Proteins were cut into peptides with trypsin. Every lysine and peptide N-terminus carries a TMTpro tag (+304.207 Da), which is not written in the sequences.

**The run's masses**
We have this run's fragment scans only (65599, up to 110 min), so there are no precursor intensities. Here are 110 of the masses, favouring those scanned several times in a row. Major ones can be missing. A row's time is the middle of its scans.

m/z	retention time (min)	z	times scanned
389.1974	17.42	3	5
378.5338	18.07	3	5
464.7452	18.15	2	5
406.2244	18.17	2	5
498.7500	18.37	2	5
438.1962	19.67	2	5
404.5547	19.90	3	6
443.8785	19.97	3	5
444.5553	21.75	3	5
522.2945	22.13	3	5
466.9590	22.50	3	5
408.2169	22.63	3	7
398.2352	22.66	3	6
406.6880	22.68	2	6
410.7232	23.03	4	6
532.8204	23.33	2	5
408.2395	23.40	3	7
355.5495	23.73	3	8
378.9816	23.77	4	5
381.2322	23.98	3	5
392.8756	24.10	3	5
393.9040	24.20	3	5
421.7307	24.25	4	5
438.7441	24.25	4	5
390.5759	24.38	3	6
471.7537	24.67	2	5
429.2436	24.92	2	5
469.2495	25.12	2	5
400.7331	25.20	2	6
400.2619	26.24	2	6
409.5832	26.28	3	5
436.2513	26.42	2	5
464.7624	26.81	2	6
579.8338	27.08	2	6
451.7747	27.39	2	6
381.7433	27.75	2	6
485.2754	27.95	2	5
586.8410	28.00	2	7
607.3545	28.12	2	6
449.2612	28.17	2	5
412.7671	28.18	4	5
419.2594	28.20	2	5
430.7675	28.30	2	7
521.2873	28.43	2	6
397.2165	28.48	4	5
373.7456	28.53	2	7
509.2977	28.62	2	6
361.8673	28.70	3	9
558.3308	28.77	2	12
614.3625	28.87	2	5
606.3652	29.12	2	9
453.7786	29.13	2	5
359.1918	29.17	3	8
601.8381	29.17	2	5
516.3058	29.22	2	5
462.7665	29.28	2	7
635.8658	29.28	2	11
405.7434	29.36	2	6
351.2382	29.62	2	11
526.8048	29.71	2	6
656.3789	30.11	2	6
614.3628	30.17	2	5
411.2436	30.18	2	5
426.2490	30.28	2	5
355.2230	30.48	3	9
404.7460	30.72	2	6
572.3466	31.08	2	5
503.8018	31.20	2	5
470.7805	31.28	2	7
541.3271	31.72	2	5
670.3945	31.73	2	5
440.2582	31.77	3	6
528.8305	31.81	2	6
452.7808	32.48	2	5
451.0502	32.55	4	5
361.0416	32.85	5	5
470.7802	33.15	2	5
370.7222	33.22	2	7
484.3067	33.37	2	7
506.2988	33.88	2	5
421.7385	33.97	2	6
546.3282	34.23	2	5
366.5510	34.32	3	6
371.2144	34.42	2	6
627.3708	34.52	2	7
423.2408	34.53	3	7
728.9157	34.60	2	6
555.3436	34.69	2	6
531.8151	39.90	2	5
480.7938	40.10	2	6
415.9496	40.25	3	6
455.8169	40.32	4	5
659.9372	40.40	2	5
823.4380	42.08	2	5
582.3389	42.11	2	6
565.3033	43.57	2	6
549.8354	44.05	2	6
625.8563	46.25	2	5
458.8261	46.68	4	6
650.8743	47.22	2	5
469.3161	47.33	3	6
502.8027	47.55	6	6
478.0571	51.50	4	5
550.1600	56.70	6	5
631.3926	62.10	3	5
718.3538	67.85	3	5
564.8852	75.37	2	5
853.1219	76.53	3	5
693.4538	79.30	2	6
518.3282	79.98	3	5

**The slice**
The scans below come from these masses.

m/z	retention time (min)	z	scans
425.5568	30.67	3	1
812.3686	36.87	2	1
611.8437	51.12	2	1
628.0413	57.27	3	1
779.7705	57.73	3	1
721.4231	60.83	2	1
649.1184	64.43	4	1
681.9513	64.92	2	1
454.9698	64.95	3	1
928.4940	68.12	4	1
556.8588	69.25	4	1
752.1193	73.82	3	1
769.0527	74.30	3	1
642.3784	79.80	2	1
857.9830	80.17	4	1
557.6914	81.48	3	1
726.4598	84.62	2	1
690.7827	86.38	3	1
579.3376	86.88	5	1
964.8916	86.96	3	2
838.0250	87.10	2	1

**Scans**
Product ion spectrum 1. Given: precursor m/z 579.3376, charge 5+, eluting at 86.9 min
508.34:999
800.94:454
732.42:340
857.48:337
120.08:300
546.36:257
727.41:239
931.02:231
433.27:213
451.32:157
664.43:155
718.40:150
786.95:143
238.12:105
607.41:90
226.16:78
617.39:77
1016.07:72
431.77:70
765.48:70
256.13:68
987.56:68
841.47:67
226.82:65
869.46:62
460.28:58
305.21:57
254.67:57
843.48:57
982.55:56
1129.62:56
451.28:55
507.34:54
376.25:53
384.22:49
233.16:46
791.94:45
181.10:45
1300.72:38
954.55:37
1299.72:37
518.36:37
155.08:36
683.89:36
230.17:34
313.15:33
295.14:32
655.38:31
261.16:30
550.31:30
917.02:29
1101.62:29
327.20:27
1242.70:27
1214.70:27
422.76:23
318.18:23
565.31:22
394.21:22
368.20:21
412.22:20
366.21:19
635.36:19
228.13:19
Ions assigned: y1 = 451.32 | y1++ = 226.16 | y2 = 508.34 | y2++ = 254.67 | y3 = 607.41 | y4 = 664.43 | y5 = 765.48 | y6++ = 431.77 | y7++ = 460.28 | b1 = 376.25 | b2 = 433.27 | b3 = 546.36 | b4 = 617.39 | b5 = 732.42 | b8++ = 550.31 | b10++ = 655.38 | b11++ = 683.89 | b12++ = 727.41 | b13++ = 800.94 | b14++ = 857.48 | b15++ = 931.02 | b16++ = 987.56 | b17++ = 1016.07 | y6-H2O++ = 422.76 | y7-H2O++ = 451.28 | b12-H2O++ = 718.40 | b13-H2O++ = 791.94 | a3 = 518.36 | internal GP = 155.08 | internal FL-CO = 233.16 | internal GPT-H2O = 238.12 | internal GPT = 256.13 | internal FL = 261.16 | internal GPTG = 313.15 | internal FLG = 318.18 | internal PNR = 368.20 | internal PTGVG = 412.22 | internal PNRPIG = 635.36 | immonium F = 120.08 | tag ion = 305.21
Peptide: AGLADPNRPIGSFLFLGPTGVGK [0.99]

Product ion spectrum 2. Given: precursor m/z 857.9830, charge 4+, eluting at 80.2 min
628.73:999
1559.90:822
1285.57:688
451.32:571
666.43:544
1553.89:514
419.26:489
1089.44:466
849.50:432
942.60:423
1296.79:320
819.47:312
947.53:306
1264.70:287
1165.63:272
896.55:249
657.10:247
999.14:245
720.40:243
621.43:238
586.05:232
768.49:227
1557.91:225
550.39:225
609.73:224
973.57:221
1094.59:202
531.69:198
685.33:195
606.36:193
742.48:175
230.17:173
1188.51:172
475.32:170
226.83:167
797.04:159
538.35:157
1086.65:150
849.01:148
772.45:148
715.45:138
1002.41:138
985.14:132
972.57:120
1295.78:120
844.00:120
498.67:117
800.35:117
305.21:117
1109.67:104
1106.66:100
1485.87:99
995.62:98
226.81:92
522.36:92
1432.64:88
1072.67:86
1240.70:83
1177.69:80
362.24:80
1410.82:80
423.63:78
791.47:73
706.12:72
Ions assigned: y5 = 685.33 | y6 = 800.35 | y8 = 1002.41 | y9 = 1089.44 | y10 = 1188.51 | y11 = 1285.57 | y12 = 1432.64 | b3+++ = 423.63 | b5+++ = 498.67 | b6++ = 797.04 | b6+++ = 531.69 | b7+++ = 586.05 | b8+++ = 609.73 | b9++ = 942.60 | b9+++ = 628.73 | b10++ = 999.14 | b10+++ = 666.43 | b11++ = 1072.67 | b11+++ = 715.45 | tag ion = 305.21
Peptide: KVKPQVYAGLFPVSSDDYEAFR [0.99]
Apparently also in the isolation window: GLMNVQFAVK, 2+, precursor 858.01. Ions: y1 = 451.32 | b2 = 475.32 | y2 = 550.39 | b3 = 606.36 | y3 = 621.43 | b4 = 720.40 | y4 = 768.49 | b5 = 819.47 | y5 = 896.55 | b6 = 947.53 | y6 = 995.62 | b7 = 1094.59 | b8 = 1165.63 | y8 = 1240.70 | b9 = 1264.70

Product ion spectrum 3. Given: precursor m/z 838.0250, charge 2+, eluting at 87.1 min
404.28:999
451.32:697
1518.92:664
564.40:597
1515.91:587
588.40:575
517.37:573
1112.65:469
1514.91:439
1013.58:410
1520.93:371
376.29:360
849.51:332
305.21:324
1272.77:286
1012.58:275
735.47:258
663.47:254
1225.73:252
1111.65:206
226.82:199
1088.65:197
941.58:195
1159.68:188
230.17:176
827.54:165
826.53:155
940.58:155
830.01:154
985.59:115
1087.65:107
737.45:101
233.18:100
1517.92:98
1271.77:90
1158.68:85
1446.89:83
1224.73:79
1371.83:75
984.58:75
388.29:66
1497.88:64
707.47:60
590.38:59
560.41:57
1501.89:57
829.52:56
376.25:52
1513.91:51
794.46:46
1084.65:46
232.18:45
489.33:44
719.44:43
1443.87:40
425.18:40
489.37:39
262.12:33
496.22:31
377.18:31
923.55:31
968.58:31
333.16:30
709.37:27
Ions assigned: y1 = 451.32 | y2 = 564.40 | y3 = 663.47 | y4 = 826.53 | y5 = 940.58 | y6 = 1087.65 | y7 = 1158.68 | y8 = 1271.77 | b1 = 404.28 | b2 = 517.37 | b3 = 588.40 | b4 = 735.47 | b5 = 849.51 | b6 = 1012.58 | b7 = 1111.65 | b8 = 1224.73 | y5-NH3 = 923.55 | a1 = 376.29 | a2 = 489.37 | a3 = 560.41 | a4 = 707.47 | a6 = 984.58 | internal FN = 262.12 | internal AFN = 333.16 | internal NYV = 377.18 | internal FNY = 425.18 | internal AFNY = 496.22 | tag ion = 305.21 | y4 iso1 = 827.54
Peptide: VLAFNYVLK [0.99]

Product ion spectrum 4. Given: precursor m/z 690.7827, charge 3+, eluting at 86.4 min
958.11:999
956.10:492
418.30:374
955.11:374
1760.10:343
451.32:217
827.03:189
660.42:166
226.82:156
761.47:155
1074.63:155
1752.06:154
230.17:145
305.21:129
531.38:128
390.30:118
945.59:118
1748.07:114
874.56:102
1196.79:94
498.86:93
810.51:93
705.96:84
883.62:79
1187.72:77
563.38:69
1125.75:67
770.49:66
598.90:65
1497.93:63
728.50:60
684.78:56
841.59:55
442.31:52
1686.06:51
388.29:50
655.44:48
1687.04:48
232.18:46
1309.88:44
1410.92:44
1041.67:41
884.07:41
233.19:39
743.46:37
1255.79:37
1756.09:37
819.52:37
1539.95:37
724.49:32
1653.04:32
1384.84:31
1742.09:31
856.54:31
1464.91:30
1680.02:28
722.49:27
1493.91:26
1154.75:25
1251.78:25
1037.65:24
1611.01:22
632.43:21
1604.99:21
Ions assigned: y1 = 451.32 | y2 = 883.62 | y2++ = 442.31 | y3++ = 498.86 | y4 = 1125.75 | y4++ = 563.38 | y5 = 1196.79 | y5++ = 598.90 | y6 = 1309.88 | y6++ = 655.44 | y7 = 1410.92 | y7++ = 705.96 | y8 = 1539.95 | y8++ = 770.49 | y9 = 1653.04 | y9++ = 827.03 | b1 = 418.30 | b2 = 531.38 | b3 = 660.42 | b4 = 761.47 | b5 = 874.56 | b6 = 945.59 | b7 = 1074.63 | b8 = 1187.72 | b9++ = 810.51 | b4-H2O = 743.46 | b5-H2O = 856.54 | a1 = 390.30 | a3 = 632.43 | p-H2O+++ = 684.78 | tag ion = 305.21
Peptide: ILETLAEIKK [0.99]

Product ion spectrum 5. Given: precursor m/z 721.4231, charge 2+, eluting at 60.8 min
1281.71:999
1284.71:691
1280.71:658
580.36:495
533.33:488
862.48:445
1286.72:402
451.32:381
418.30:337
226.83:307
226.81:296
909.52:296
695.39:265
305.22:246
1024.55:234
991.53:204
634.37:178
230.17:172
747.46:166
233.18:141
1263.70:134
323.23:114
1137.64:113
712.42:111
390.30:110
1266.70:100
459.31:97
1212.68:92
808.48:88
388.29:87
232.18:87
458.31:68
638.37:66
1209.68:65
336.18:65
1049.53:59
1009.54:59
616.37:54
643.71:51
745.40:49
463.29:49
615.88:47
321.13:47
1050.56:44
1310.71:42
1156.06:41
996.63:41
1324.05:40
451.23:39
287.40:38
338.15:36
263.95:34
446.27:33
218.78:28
Ions assigned: y1 = 451.32 | y2 = 580.36 | y3 = 695.39 | y4 = 808.48 | y5 = 909.52 | y6 = 1024.55 | b1 = 418.30 | b2 = 533.33 | b3 = 634.37 | b4 = 747.46 | b5 = 862.48 | b6 = 991.53 | a1 = 390.30 | p-H2O++ = 712.42 | tag ion = 305.22
Peptide: LDTLDEK [0.95]

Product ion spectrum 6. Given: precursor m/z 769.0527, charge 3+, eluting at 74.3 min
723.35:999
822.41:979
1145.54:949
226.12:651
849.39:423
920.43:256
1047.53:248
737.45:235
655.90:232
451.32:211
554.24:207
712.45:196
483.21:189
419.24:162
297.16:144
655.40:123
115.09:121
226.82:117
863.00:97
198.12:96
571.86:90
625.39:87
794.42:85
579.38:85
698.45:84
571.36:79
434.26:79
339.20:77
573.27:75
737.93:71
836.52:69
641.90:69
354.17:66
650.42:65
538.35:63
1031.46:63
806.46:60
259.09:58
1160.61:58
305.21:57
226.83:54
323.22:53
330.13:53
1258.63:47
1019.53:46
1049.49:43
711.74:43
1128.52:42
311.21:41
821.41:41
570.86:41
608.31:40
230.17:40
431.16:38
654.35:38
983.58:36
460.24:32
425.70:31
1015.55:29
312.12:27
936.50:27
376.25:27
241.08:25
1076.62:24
Ions assigned: y3 = 419.24 | y7 = 849.39 | y8 = 920.43 | y10 = 1145.54 | y10++ = 573.27 | y11 = 1258.63 | b1 = 434.26 | b3 = 608.31 | b4 = 723.35 | b5 = 822.41 | b7 = 1047.53 | b8 = 1160.61 | y9-NH3 = 1031.46 | y10-NH3 = 1128.52 | a5 = 794.42 | a7 = 1019.53 | internal PQ-CO = 198.12 | internal PQ = 226.12 | internal PQA = 297.16 | internal PQI = 339.20 | internal PSMD = 431.16 | tag ion = 305.21
Peptide: ESSDVPQIPQAPSMDMIR [0.99]

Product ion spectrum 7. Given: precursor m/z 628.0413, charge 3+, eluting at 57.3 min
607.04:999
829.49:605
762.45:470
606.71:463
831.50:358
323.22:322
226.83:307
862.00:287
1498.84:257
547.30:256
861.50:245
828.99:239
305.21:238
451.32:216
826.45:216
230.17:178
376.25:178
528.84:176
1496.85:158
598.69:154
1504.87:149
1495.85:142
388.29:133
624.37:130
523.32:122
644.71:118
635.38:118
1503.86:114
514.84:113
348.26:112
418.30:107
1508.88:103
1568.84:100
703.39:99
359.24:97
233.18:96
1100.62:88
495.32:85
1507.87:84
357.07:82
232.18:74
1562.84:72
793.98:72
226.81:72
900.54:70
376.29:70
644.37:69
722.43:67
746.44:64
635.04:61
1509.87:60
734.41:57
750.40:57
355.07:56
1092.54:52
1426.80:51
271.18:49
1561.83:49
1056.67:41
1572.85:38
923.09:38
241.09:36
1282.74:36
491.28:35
Ions assigned: y1 = 451.32 | y4 = 826.45 | b1 = 376.25 | b2 = 523.32 | b3 = 624.37 | b4 = 1056.67 | b4++ = 528.84 | y4-CH4SO = 762.45 | b6-H2O = 1282.74 | a1 = 348.26 | a2 = 495.32 | p-CH4SO+++ = 606.71 | tag ion = 305.21 | p-CH4SO+++ iso1 = 607.04
Peptide: AFTKPM[+15.9949]MK [0.50]; else AFTKPMM[+15.9949]K [0.35]

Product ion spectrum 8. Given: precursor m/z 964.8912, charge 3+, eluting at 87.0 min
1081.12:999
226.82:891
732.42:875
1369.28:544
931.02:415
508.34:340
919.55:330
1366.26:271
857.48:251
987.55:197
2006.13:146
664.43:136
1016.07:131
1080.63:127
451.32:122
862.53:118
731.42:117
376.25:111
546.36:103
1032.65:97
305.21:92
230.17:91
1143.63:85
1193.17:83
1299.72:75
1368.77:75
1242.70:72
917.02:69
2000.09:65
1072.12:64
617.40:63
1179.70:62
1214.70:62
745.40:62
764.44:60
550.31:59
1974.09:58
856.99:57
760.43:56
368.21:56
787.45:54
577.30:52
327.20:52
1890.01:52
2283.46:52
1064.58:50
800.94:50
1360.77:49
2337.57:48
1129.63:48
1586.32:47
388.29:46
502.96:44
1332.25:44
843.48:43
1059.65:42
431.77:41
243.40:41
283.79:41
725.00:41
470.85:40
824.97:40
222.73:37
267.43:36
The same neutral mass as scan 1, at another charge and at about the same time. Shared peaks include that scan's b14++, b15++, b16++, b17++, y1, y2, y4 and y6++.
Ions assigned: y1 = 451.32 | y2 = 508.34 | y4 = 664.43 | y6 = 862.53 | y6++ = 431.77 | y7 = 919.55 | y8 = 1032.65 | y9 = 1179.70 | y18++ = 1081.12 | b1 = 376.25 | b3 = 546.36 | b4 = 617.40 | b5 = 732.42 | b8++ = 550.31 | b13++ = 800.94 | b14++ = 857.48 | b15++ = 931.02 | b16++ = 987.55 | b17++ = 1016.07 | b20++ = 1143.63 | b21++ = 1193.17 | y18-H2O++ = 1072.12 | y19-H2O++ = 1129.63 | internal PNR = 368.21 | tag ion = 305.21
Peptide: AGLADPNRPIGSFLFLGPTGVGK [0.99]

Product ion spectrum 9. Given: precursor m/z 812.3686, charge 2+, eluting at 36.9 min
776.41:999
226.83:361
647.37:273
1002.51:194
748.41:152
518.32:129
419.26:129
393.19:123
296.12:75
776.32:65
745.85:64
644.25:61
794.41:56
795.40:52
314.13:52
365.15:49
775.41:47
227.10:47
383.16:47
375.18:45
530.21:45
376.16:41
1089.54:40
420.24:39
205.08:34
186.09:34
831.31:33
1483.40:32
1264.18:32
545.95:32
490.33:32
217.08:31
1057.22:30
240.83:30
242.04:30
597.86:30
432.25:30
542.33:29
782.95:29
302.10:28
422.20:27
Ions assigned: y2 = 205.08 | b1 = 419.26 | b2 = 518.32 | b3 = 647.37 | b4 = 776.41 | b6 = 1002.51 | b7 = 1089.54 | y3-NH3 = 302.10 | y8-NH3 = 831.31 | a2 = 490.33 | a4 = 748.41 | internal NA = 186.09 | internal ES = 217.08 | internal EP = 227.10 | internal PES-H2O = 296.12 | internal PES = 314.13 | internal PESSE = 530.21 | internal PESSEN = 644.25
Peptide: NVEEPESSENAD [0.95]

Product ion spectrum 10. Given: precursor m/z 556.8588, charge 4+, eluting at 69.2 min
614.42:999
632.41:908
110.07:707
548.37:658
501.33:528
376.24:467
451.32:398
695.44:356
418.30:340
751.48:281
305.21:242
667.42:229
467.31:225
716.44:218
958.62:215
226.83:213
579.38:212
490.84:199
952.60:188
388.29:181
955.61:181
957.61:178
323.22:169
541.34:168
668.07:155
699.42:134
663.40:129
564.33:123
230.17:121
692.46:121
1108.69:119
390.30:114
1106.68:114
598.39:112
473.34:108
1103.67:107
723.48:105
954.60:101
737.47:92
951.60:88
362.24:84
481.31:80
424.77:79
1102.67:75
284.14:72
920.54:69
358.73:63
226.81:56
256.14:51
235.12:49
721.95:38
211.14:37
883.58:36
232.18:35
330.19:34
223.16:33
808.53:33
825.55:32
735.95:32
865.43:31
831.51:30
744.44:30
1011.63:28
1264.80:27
Ions assigned: y1 = 451.32 | y2 = 548.37 | y3++ = 490.84 | y5++ = 632.41 | y7++ = 737.47 | b2 = 501.33 | b3 = 614.42 | b4 = 751.48 | b4++ = 376.24 | b5++ = 424.77 | b6++ = 481.31 | a2 = 473.34 | a4 = 723.48 | internal PI = 211.14 | internal HP = 235.12 | internal PW-CO = 256.14 | internal PW = 284.14 | internal PWK = 716.44 | immonium H = 110.07 | tag ion = 305.21
Peptide: PVLHPIPWKPK [0.99]

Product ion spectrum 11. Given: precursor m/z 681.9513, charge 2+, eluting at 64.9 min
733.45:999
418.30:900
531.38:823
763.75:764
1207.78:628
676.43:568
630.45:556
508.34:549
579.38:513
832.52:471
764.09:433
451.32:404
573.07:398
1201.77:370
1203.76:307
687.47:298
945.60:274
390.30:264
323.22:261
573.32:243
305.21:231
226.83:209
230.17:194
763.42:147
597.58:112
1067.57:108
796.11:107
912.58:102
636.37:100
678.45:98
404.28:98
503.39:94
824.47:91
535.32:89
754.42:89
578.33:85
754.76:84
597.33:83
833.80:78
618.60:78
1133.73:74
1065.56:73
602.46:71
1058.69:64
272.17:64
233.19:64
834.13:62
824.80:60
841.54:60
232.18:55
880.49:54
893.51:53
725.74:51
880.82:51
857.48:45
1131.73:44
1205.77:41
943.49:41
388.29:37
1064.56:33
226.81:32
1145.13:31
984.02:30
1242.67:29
Ions assigned: y1 = 451.32 | y3 = 579.38 | y4 = 676.43 | y5 = 733.45 | y6 = 832.52 | y7 = 945.60 | b1 = 418.30 | b2 = 531.38 | b3 = 630.45 | b4 = 687.47 | b6 = 841.54 | b7 = 912.58 | a1 = 390.30 | a2 = 503.39 | a3 = 602.46 | tag ion = 305.21
Peptide: LIVGPGAK [0.99]

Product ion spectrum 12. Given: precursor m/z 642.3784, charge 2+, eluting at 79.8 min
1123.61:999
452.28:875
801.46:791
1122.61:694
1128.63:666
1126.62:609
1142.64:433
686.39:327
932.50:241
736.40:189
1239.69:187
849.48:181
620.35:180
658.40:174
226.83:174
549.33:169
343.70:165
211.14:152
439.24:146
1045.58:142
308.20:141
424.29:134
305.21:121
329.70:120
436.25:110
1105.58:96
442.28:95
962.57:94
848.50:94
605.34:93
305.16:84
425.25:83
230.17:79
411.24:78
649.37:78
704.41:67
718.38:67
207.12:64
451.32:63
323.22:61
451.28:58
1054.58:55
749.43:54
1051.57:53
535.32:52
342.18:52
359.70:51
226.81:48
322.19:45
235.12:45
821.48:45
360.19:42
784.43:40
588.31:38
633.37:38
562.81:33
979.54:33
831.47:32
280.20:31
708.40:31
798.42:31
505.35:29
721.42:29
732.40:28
Ions assigned: y2 = 322.19 | y6 = 749.43 | y7 = 848.50 | b1 = 436.25 | b2 = 535.32 | b3 = 649.37 | b4 = 736.40 | b5 = 849.48 | b6 = 962.57 | y2-NH3 = 305.16 | y6-NH3 = 732.40 | b4-H2O = 718.38 | b5-H2O = 831.47 | a4 = 708.40 | a5 = 821.48 | p-H2O++ = 633.37 | tag ion = 305.21
Peptide: MVNSLLFR [0.90]
Apparently also in the isolation window: FPHPPLMPVYPVAR, 3+, precursor 642.36. Ions: y4 = 442.28 | b2 = 549.33 | y5 = 605.34 | b3 = 686.39 | y6 = 704.41 | y7 = 801.46 | y8 = 932.50 | y9 = 1045.58 | y10 = 1142.64 | y11 = 1239.69

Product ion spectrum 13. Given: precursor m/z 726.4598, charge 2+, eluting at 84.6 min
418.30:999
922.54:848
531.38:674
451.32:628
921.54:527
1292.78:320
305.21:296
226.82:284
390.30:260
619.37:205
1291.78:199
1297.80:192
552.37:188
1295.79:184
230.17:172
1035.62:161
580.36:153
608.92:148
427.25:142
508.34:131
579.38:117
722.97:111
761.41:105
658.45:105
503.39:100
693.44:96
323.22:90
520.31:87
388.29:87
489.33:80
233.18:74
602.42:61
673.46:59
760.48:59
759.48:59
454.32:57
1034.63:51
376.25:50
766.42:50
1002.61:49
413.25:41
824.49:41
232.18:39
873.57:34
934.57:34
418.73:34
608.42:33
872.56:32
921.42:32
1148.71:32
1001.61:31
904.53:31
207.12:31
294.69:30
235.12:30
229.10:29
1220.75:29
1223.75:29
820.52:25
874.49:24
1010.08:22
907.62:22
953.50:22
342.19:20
Ions assigned: y1 = 451.32 | y2 = 580.36 | y3 = 693.44 | y4 = 824.49 | y5 = 921.54 | y6 = 1034.63 | b1 = 418.30 | b2 = 531.38 | b4 = 759.48 | b5 = 872.56 | b6 = 1001.61 | a1 = 390.30 | a2 = 503.39 | internal PM = 229.10 | internal IPM = 342.19 | tag ion = 305.21 | b5 iso1 = 873.57
Peptide: LIPMLEK [0.99]

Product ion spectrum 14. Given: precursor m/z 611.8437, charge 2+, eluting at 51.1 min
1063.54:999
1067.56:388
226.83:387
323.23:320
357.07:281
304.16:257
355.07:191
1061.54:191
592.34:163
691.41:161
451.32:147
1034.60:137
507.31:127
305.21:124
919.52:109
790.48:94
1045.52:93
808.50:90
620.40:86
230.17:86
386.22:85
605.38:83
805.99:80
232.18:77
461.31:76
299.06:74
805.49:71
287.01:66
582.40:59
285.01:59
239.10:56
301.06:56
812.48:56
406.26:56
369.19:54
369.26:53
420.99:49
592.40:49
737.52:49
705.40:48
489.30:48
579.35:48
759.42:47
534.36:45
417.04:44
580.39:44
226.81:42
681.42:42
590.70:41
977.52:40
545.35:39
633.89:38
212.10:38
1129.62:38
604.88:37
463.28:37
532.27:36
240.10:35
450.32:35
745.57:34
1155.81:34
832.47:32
Ions assigned: y2 = 304.16 | y4 = 532.27 | b2 = 461.31 | b3 = 592.34 | b4 = 691.41 | b5 = 790.48 | b6 = 919.52 | tag ion = 305.21
Peptide: GVMVVEER [0.90]

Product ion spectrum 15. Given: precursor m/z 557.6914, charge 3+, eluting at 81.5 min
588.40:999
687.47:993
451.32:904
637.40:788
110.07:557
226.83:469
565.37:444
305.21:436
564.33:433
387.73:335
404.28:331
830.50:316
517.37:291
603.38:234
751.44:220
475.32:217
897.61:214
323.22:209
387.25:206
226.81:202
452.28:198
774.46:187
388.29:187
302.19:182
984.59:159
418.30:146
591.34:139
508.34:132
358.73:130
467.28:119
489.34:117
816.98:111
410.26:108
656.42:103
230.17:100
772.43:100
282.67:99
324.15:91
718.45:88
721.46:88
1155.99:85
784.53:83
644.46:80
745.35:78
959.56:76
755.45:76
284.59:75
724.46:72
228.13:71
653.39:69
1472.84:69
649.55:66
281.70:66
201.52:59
Ions assigned: y1 = 451.32 | y2 = 637.40 | y3 = 774.46 | y3++ = 387.73 | y5 = 984.59 | b1 = 404.28 | b2 = 517.37 | b3 = 588.40 | b4 = 687.47 | b5 = 784.53 | b6 = 897.61 | internal HW = 324.15 | immonium H = 110.07 | tag ion = 305.21
Peptide: VLAVPLHWK [0.99]

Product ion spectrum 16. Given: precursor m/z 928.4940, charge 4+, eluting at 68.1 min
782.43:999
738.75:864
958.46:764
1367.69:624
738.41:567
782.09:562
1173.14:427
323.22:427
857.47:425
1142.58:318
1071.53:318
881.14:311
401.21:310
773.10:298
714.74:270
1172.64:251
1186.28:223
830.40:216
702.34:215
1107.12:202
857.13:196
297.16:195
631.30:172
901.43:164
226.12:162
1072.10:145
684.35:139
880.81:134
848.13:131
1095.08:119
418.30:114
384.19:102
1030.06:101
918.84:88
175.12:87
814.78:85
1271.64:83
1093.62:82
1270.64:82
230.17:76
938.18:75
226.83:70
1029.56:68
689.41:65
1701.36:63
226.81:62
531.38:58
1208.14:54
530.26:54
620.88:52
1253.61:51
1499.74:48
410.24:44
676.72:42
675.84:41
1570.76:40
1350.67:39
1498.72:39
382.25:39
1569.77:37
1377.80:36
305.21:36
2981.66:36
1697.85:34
Ions assigned: nothing assigned
Peptide: none found

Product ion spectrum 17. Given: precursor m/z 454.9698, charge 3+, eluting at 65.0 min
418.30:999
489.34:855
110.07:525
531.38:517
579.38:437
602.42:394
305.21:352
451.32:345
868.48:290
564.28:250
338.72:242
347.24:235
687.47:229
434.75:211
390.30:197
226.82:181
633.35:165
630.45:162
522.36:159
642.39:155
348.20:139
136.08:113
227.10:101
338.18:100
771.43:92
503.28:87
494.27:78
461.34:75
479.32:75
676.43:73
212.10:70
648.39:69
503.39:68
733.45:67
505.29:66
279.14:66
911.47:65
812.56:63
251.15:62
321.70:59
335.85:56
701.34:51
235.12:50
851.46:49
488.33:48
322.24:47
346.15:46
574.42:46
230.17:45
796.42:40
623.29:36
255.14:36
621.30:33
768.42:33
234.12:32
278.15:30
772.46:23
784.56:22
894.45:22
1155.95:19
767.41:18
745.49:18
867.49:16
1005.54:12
Same neutral mass as scan 11, at another charge and at about the same time. The peaks in common include scan 11's b1, b2, b3, b4, y1, y3, y4 and y5.
Ions assigned: y1 = 451.32 | y2 = 522.36 | y3 = 579.38 | y4 = 676.43 | y4++ = 338.72 | y5 = 733.45 | b1 = 418.30 | b2 = 531.38 | b3 = 630.45 | b4 = 687.47 | a1 = 390.30 | a2 = 503.39 | internal GPG = 212.10 | tag ion = 305.21
Peptide: LIVGPGAK [0.99]

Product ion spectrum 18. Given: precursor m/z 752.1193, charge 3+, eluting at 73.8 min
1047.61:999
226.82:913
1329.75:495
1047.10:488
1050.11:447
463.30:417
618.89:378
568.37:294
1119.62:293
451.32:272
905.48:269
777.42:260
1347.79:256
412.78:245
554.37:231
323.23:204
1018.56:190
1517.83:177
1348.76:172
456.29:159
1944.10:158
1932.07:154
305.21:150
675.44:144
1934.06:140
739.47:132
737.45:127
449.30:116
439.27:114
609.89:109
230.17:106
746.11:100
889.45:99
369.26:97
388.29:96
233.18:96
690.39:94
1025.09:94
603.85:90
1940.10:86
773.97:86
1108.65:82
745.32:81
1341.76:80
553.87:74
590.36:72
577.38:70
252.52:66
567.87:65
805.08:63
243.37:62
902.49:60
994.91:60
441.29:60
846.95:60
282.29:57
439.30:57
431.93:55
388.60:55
Ions assigned: y4 = 456.29 | y6 = 690.39 | y7 = 777.42 | y8 = 905.48 | y9 = 1018.56 | y10 = 1119.62 | y12 = 1329.75 | y14 = 1517.83 | b1++ = 369.26 | b2++ = 412.78 | b3++ = 463.30 | b5++ = 568.37 | b6++ = 618.89 | b7++ = 675.44 | b8++ = 739.47 | y4-NH3 = 439.27 | b6-H2O++ = 609.89 | b9-H2O++ = 773.97 | p-H2O+++ = 746.11 | tag ion = 305.21
Peptide: KSTPITLQSFSPALR [0.99]

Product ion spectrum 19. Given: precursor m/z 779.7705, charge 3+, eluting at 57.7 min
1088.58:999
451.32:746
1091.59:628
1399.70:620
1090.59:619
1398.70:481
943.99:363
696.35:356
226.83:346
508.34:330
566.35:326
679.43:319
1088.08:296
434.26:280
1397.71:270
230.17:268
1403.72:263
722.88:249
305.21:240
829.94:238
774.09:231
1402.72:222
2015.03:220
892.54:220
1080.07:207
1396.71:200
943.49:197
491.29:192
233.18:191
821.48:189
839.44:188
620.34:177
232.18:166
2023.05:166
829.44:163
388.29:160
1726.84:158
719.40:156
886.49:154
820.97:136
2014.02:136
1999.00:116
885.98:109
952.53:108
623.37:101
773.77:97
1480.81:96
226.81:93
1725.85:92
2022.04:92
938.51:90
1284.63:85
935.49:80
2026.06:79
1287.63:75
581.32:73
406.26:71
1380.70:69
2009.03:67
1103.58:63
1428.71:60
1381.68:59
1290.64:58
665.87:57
Ions assigned: y1 = 451.32 | y2 = 566.35 | y3 = 679.43 | y5 = 892.54 | y9++ = 820.97 | b1 = 434.26 | b2 = 581.32 | b3 = 696.35 | b7++ = 722.88 | b9++ = 829.44 | b10++ = 885.98 | b11++ = 943.49 | a1 = 406.26 | p-NH3+++ = 773.77 | tag ion = 305.21 | y9++ iso1 = 821.48 | b9++ iso1 = 829.94 | b10++ iso1 = 886.49 | b11++ iso1 = 943.99
Peptide: EFDSNKDNVIDK with an M+1 precursor [0.99]

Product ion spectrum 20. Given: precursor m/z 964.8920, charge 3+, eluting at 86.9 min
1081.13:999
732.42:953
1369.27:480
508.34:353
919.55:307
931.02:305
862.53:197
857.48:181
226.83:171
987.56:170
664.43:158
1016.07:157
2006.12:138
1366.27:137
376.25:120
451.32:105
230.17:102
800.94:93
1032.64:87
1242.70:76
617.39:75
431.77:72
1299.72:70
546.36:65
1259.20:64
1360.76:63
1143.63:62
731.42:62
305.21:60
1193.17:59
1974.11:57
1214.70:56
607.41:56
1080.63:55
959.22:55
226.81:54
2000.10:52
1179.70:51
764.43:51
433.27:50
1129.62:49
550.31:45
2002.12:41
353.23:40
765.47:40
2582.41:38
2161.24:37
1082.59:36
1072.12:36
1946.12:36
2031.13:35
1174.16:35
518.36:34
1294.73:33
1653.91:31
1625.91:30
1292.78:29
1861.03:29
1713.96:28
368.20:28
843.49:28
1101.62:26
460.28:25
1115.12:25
The same precursor as scan 8 and at about the same time. Shared peaks include that scan's y2, y4, y6, y6++, y7, y8, y9 and y18++.
Ions assigned: y1 = 451.32 | y2 = 508.34 | y3 = 607.41 | y4 = 664.43 | y5 = 765.47 | y6 = 862.53 | y6++ = 431.77 | y7 = 919.55 | y7++ = 460.28 | y8 = 1032.64 | y9 = 1179.70 | y10 = 1292.78 | y18 = 2161.24 | y18++ = 1081.13 | y20++ = 1174.16 | y22++ = 1259.20 | b1 = 376.25 | b2 = 433.27 | b3 = 546.36 | b4 = 617.39 | b5 = 732.42 | b8++ = 550.31 | b13++ = 800.94 | b14 = 1713.96 | b14++ = 857.48 | b15 = 1861.03 | b15++ = 931.02 | b16 = 1974.11 | b16++ = 987.56 | b17 = 2031.13 | b17++ = 1016.07 | b19++ = 1115.12 | b20++ = 1143.63 | b21++ = 1193.17 | y18-H2O++ = 1072.12 | b8-NH3 = 1082.59 | a3 = 518.36 | a16 = 1946.12 | p-NH3+++ = 959.22 | internal PNR = 368.20 | tag ion = 305.21
Peptide: AGLADPNRPIGSFLFLGPTGVGK [0.99]

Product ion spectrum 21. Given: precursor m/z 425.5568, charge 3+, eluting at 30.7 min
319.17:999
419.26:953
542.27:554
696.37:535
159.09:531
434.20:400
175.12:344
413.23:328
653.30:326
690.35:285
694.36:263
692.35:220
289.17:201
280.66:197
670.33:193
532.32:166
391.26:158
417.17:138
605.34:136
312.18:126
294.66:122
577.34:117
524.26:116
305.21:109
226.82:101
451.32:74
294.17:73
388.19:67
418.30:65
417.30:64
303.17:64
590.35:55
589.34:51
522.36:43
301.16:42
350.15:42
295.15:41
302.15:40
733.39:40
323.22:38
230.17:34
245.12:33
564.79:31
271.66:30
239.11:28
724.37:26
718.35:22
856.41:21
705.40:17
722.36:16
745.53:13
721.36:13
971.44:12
Ions assigned: y1 = 175.12 | y2 = 312.18 | y3 = 413.23 | y4 = 542.27 | y5 = 670.33 | y6 = 856.41 | b1 = 419.26 | b2 = 605.34 | b3 = 733.39 | y2-H2O = 294.17 | y2-NH3 = 295.15 | y4-H2O = 524.26 | y5-NH3 = 653.30 | a1 = 391.26 | a2 = 577.34 | a3 = 705.40 | internal TH = 239.11 | immonium W = 159.09 | tag ion = 305.21
Peptide: NWQETHR [0.99]

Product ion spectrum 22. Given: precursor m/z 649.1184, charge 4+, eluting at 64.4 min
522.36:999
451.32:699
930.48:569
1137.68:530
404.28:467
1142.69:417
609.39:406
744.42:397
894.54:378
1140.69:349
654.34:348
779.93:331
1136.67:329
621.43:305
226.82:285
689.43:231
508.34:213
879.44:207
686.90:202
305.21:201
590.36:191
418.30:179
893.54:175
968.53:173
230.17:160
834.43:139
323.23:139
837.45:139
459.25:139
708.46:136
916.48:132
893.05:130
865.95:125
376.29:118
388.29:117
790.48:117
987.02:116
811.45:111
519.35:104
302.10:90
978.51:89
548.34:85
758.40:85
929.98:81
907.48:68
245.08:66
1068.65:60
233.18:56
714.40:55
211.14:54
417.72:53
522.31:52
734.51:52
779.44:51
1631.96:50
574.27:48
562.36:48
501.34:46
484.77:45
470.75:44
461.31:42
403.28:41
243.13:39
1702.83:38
Ions assigned: y1 = 451.32 | y2 = 522.36 | y3 = 621.43 | y4 = 734.51 | b1 = 418.30 | b2 = 519.35 | b4 = 811.45 | b6++ = 686.90 | b7++ = 744.42 | b8++ = 779.93 | b9++ = 837.45 | b10++ = 865.95 | b11++ = 930.48 | b12++ = 987.02 | b2-H2O = 501.34 | b12-NH3++ = 978.51 | internal DAN[+0.9840] = 302.10 | tag ion = 305.21
Peptide: ITEYEKDAN[+0.9840]GELVAK [0.99]

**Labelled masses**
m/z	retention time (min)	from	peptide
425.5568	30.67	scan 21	NWQETHR
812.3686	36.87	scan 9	NVEEPESSENAD
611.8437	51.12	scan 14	GVMVVEER
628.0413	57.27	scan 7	AFTKPM[+15.9949]MK (site uncertain)
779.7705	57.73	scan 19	EFDSNKDNVIDK with an M+1 precursor
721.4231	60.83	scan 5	LDTLDEK
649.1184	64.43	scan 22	ITEYEKDAN[+0.9840]GELVAK
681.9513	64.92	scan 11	LIVGPGAK
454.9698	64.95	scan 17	LIVGPGAK
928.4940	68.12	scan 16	unassigned
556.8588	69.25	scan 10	PVLHPIPWKPK
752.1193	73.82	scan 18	KSTPITLQSFSPALR
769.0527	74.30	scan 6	ESSDVPQIPQAPSMDMIR
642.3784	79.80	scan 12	MVNSLLFR
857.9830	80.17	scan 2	KVKPQVYAGLFPVSSDDYEAFR
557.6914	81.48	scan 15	VLAVPLHWK
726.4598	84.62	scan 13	LIPMLEK
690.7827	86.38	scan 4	ILETLAEIKK
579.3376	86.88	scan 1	AGLADPNRPIGSFLFLGPTGVGK
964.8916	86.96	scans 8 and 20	AGLADPNRPIGSFLFLGPTGVGK
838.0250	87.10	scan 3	VLAFNYVLK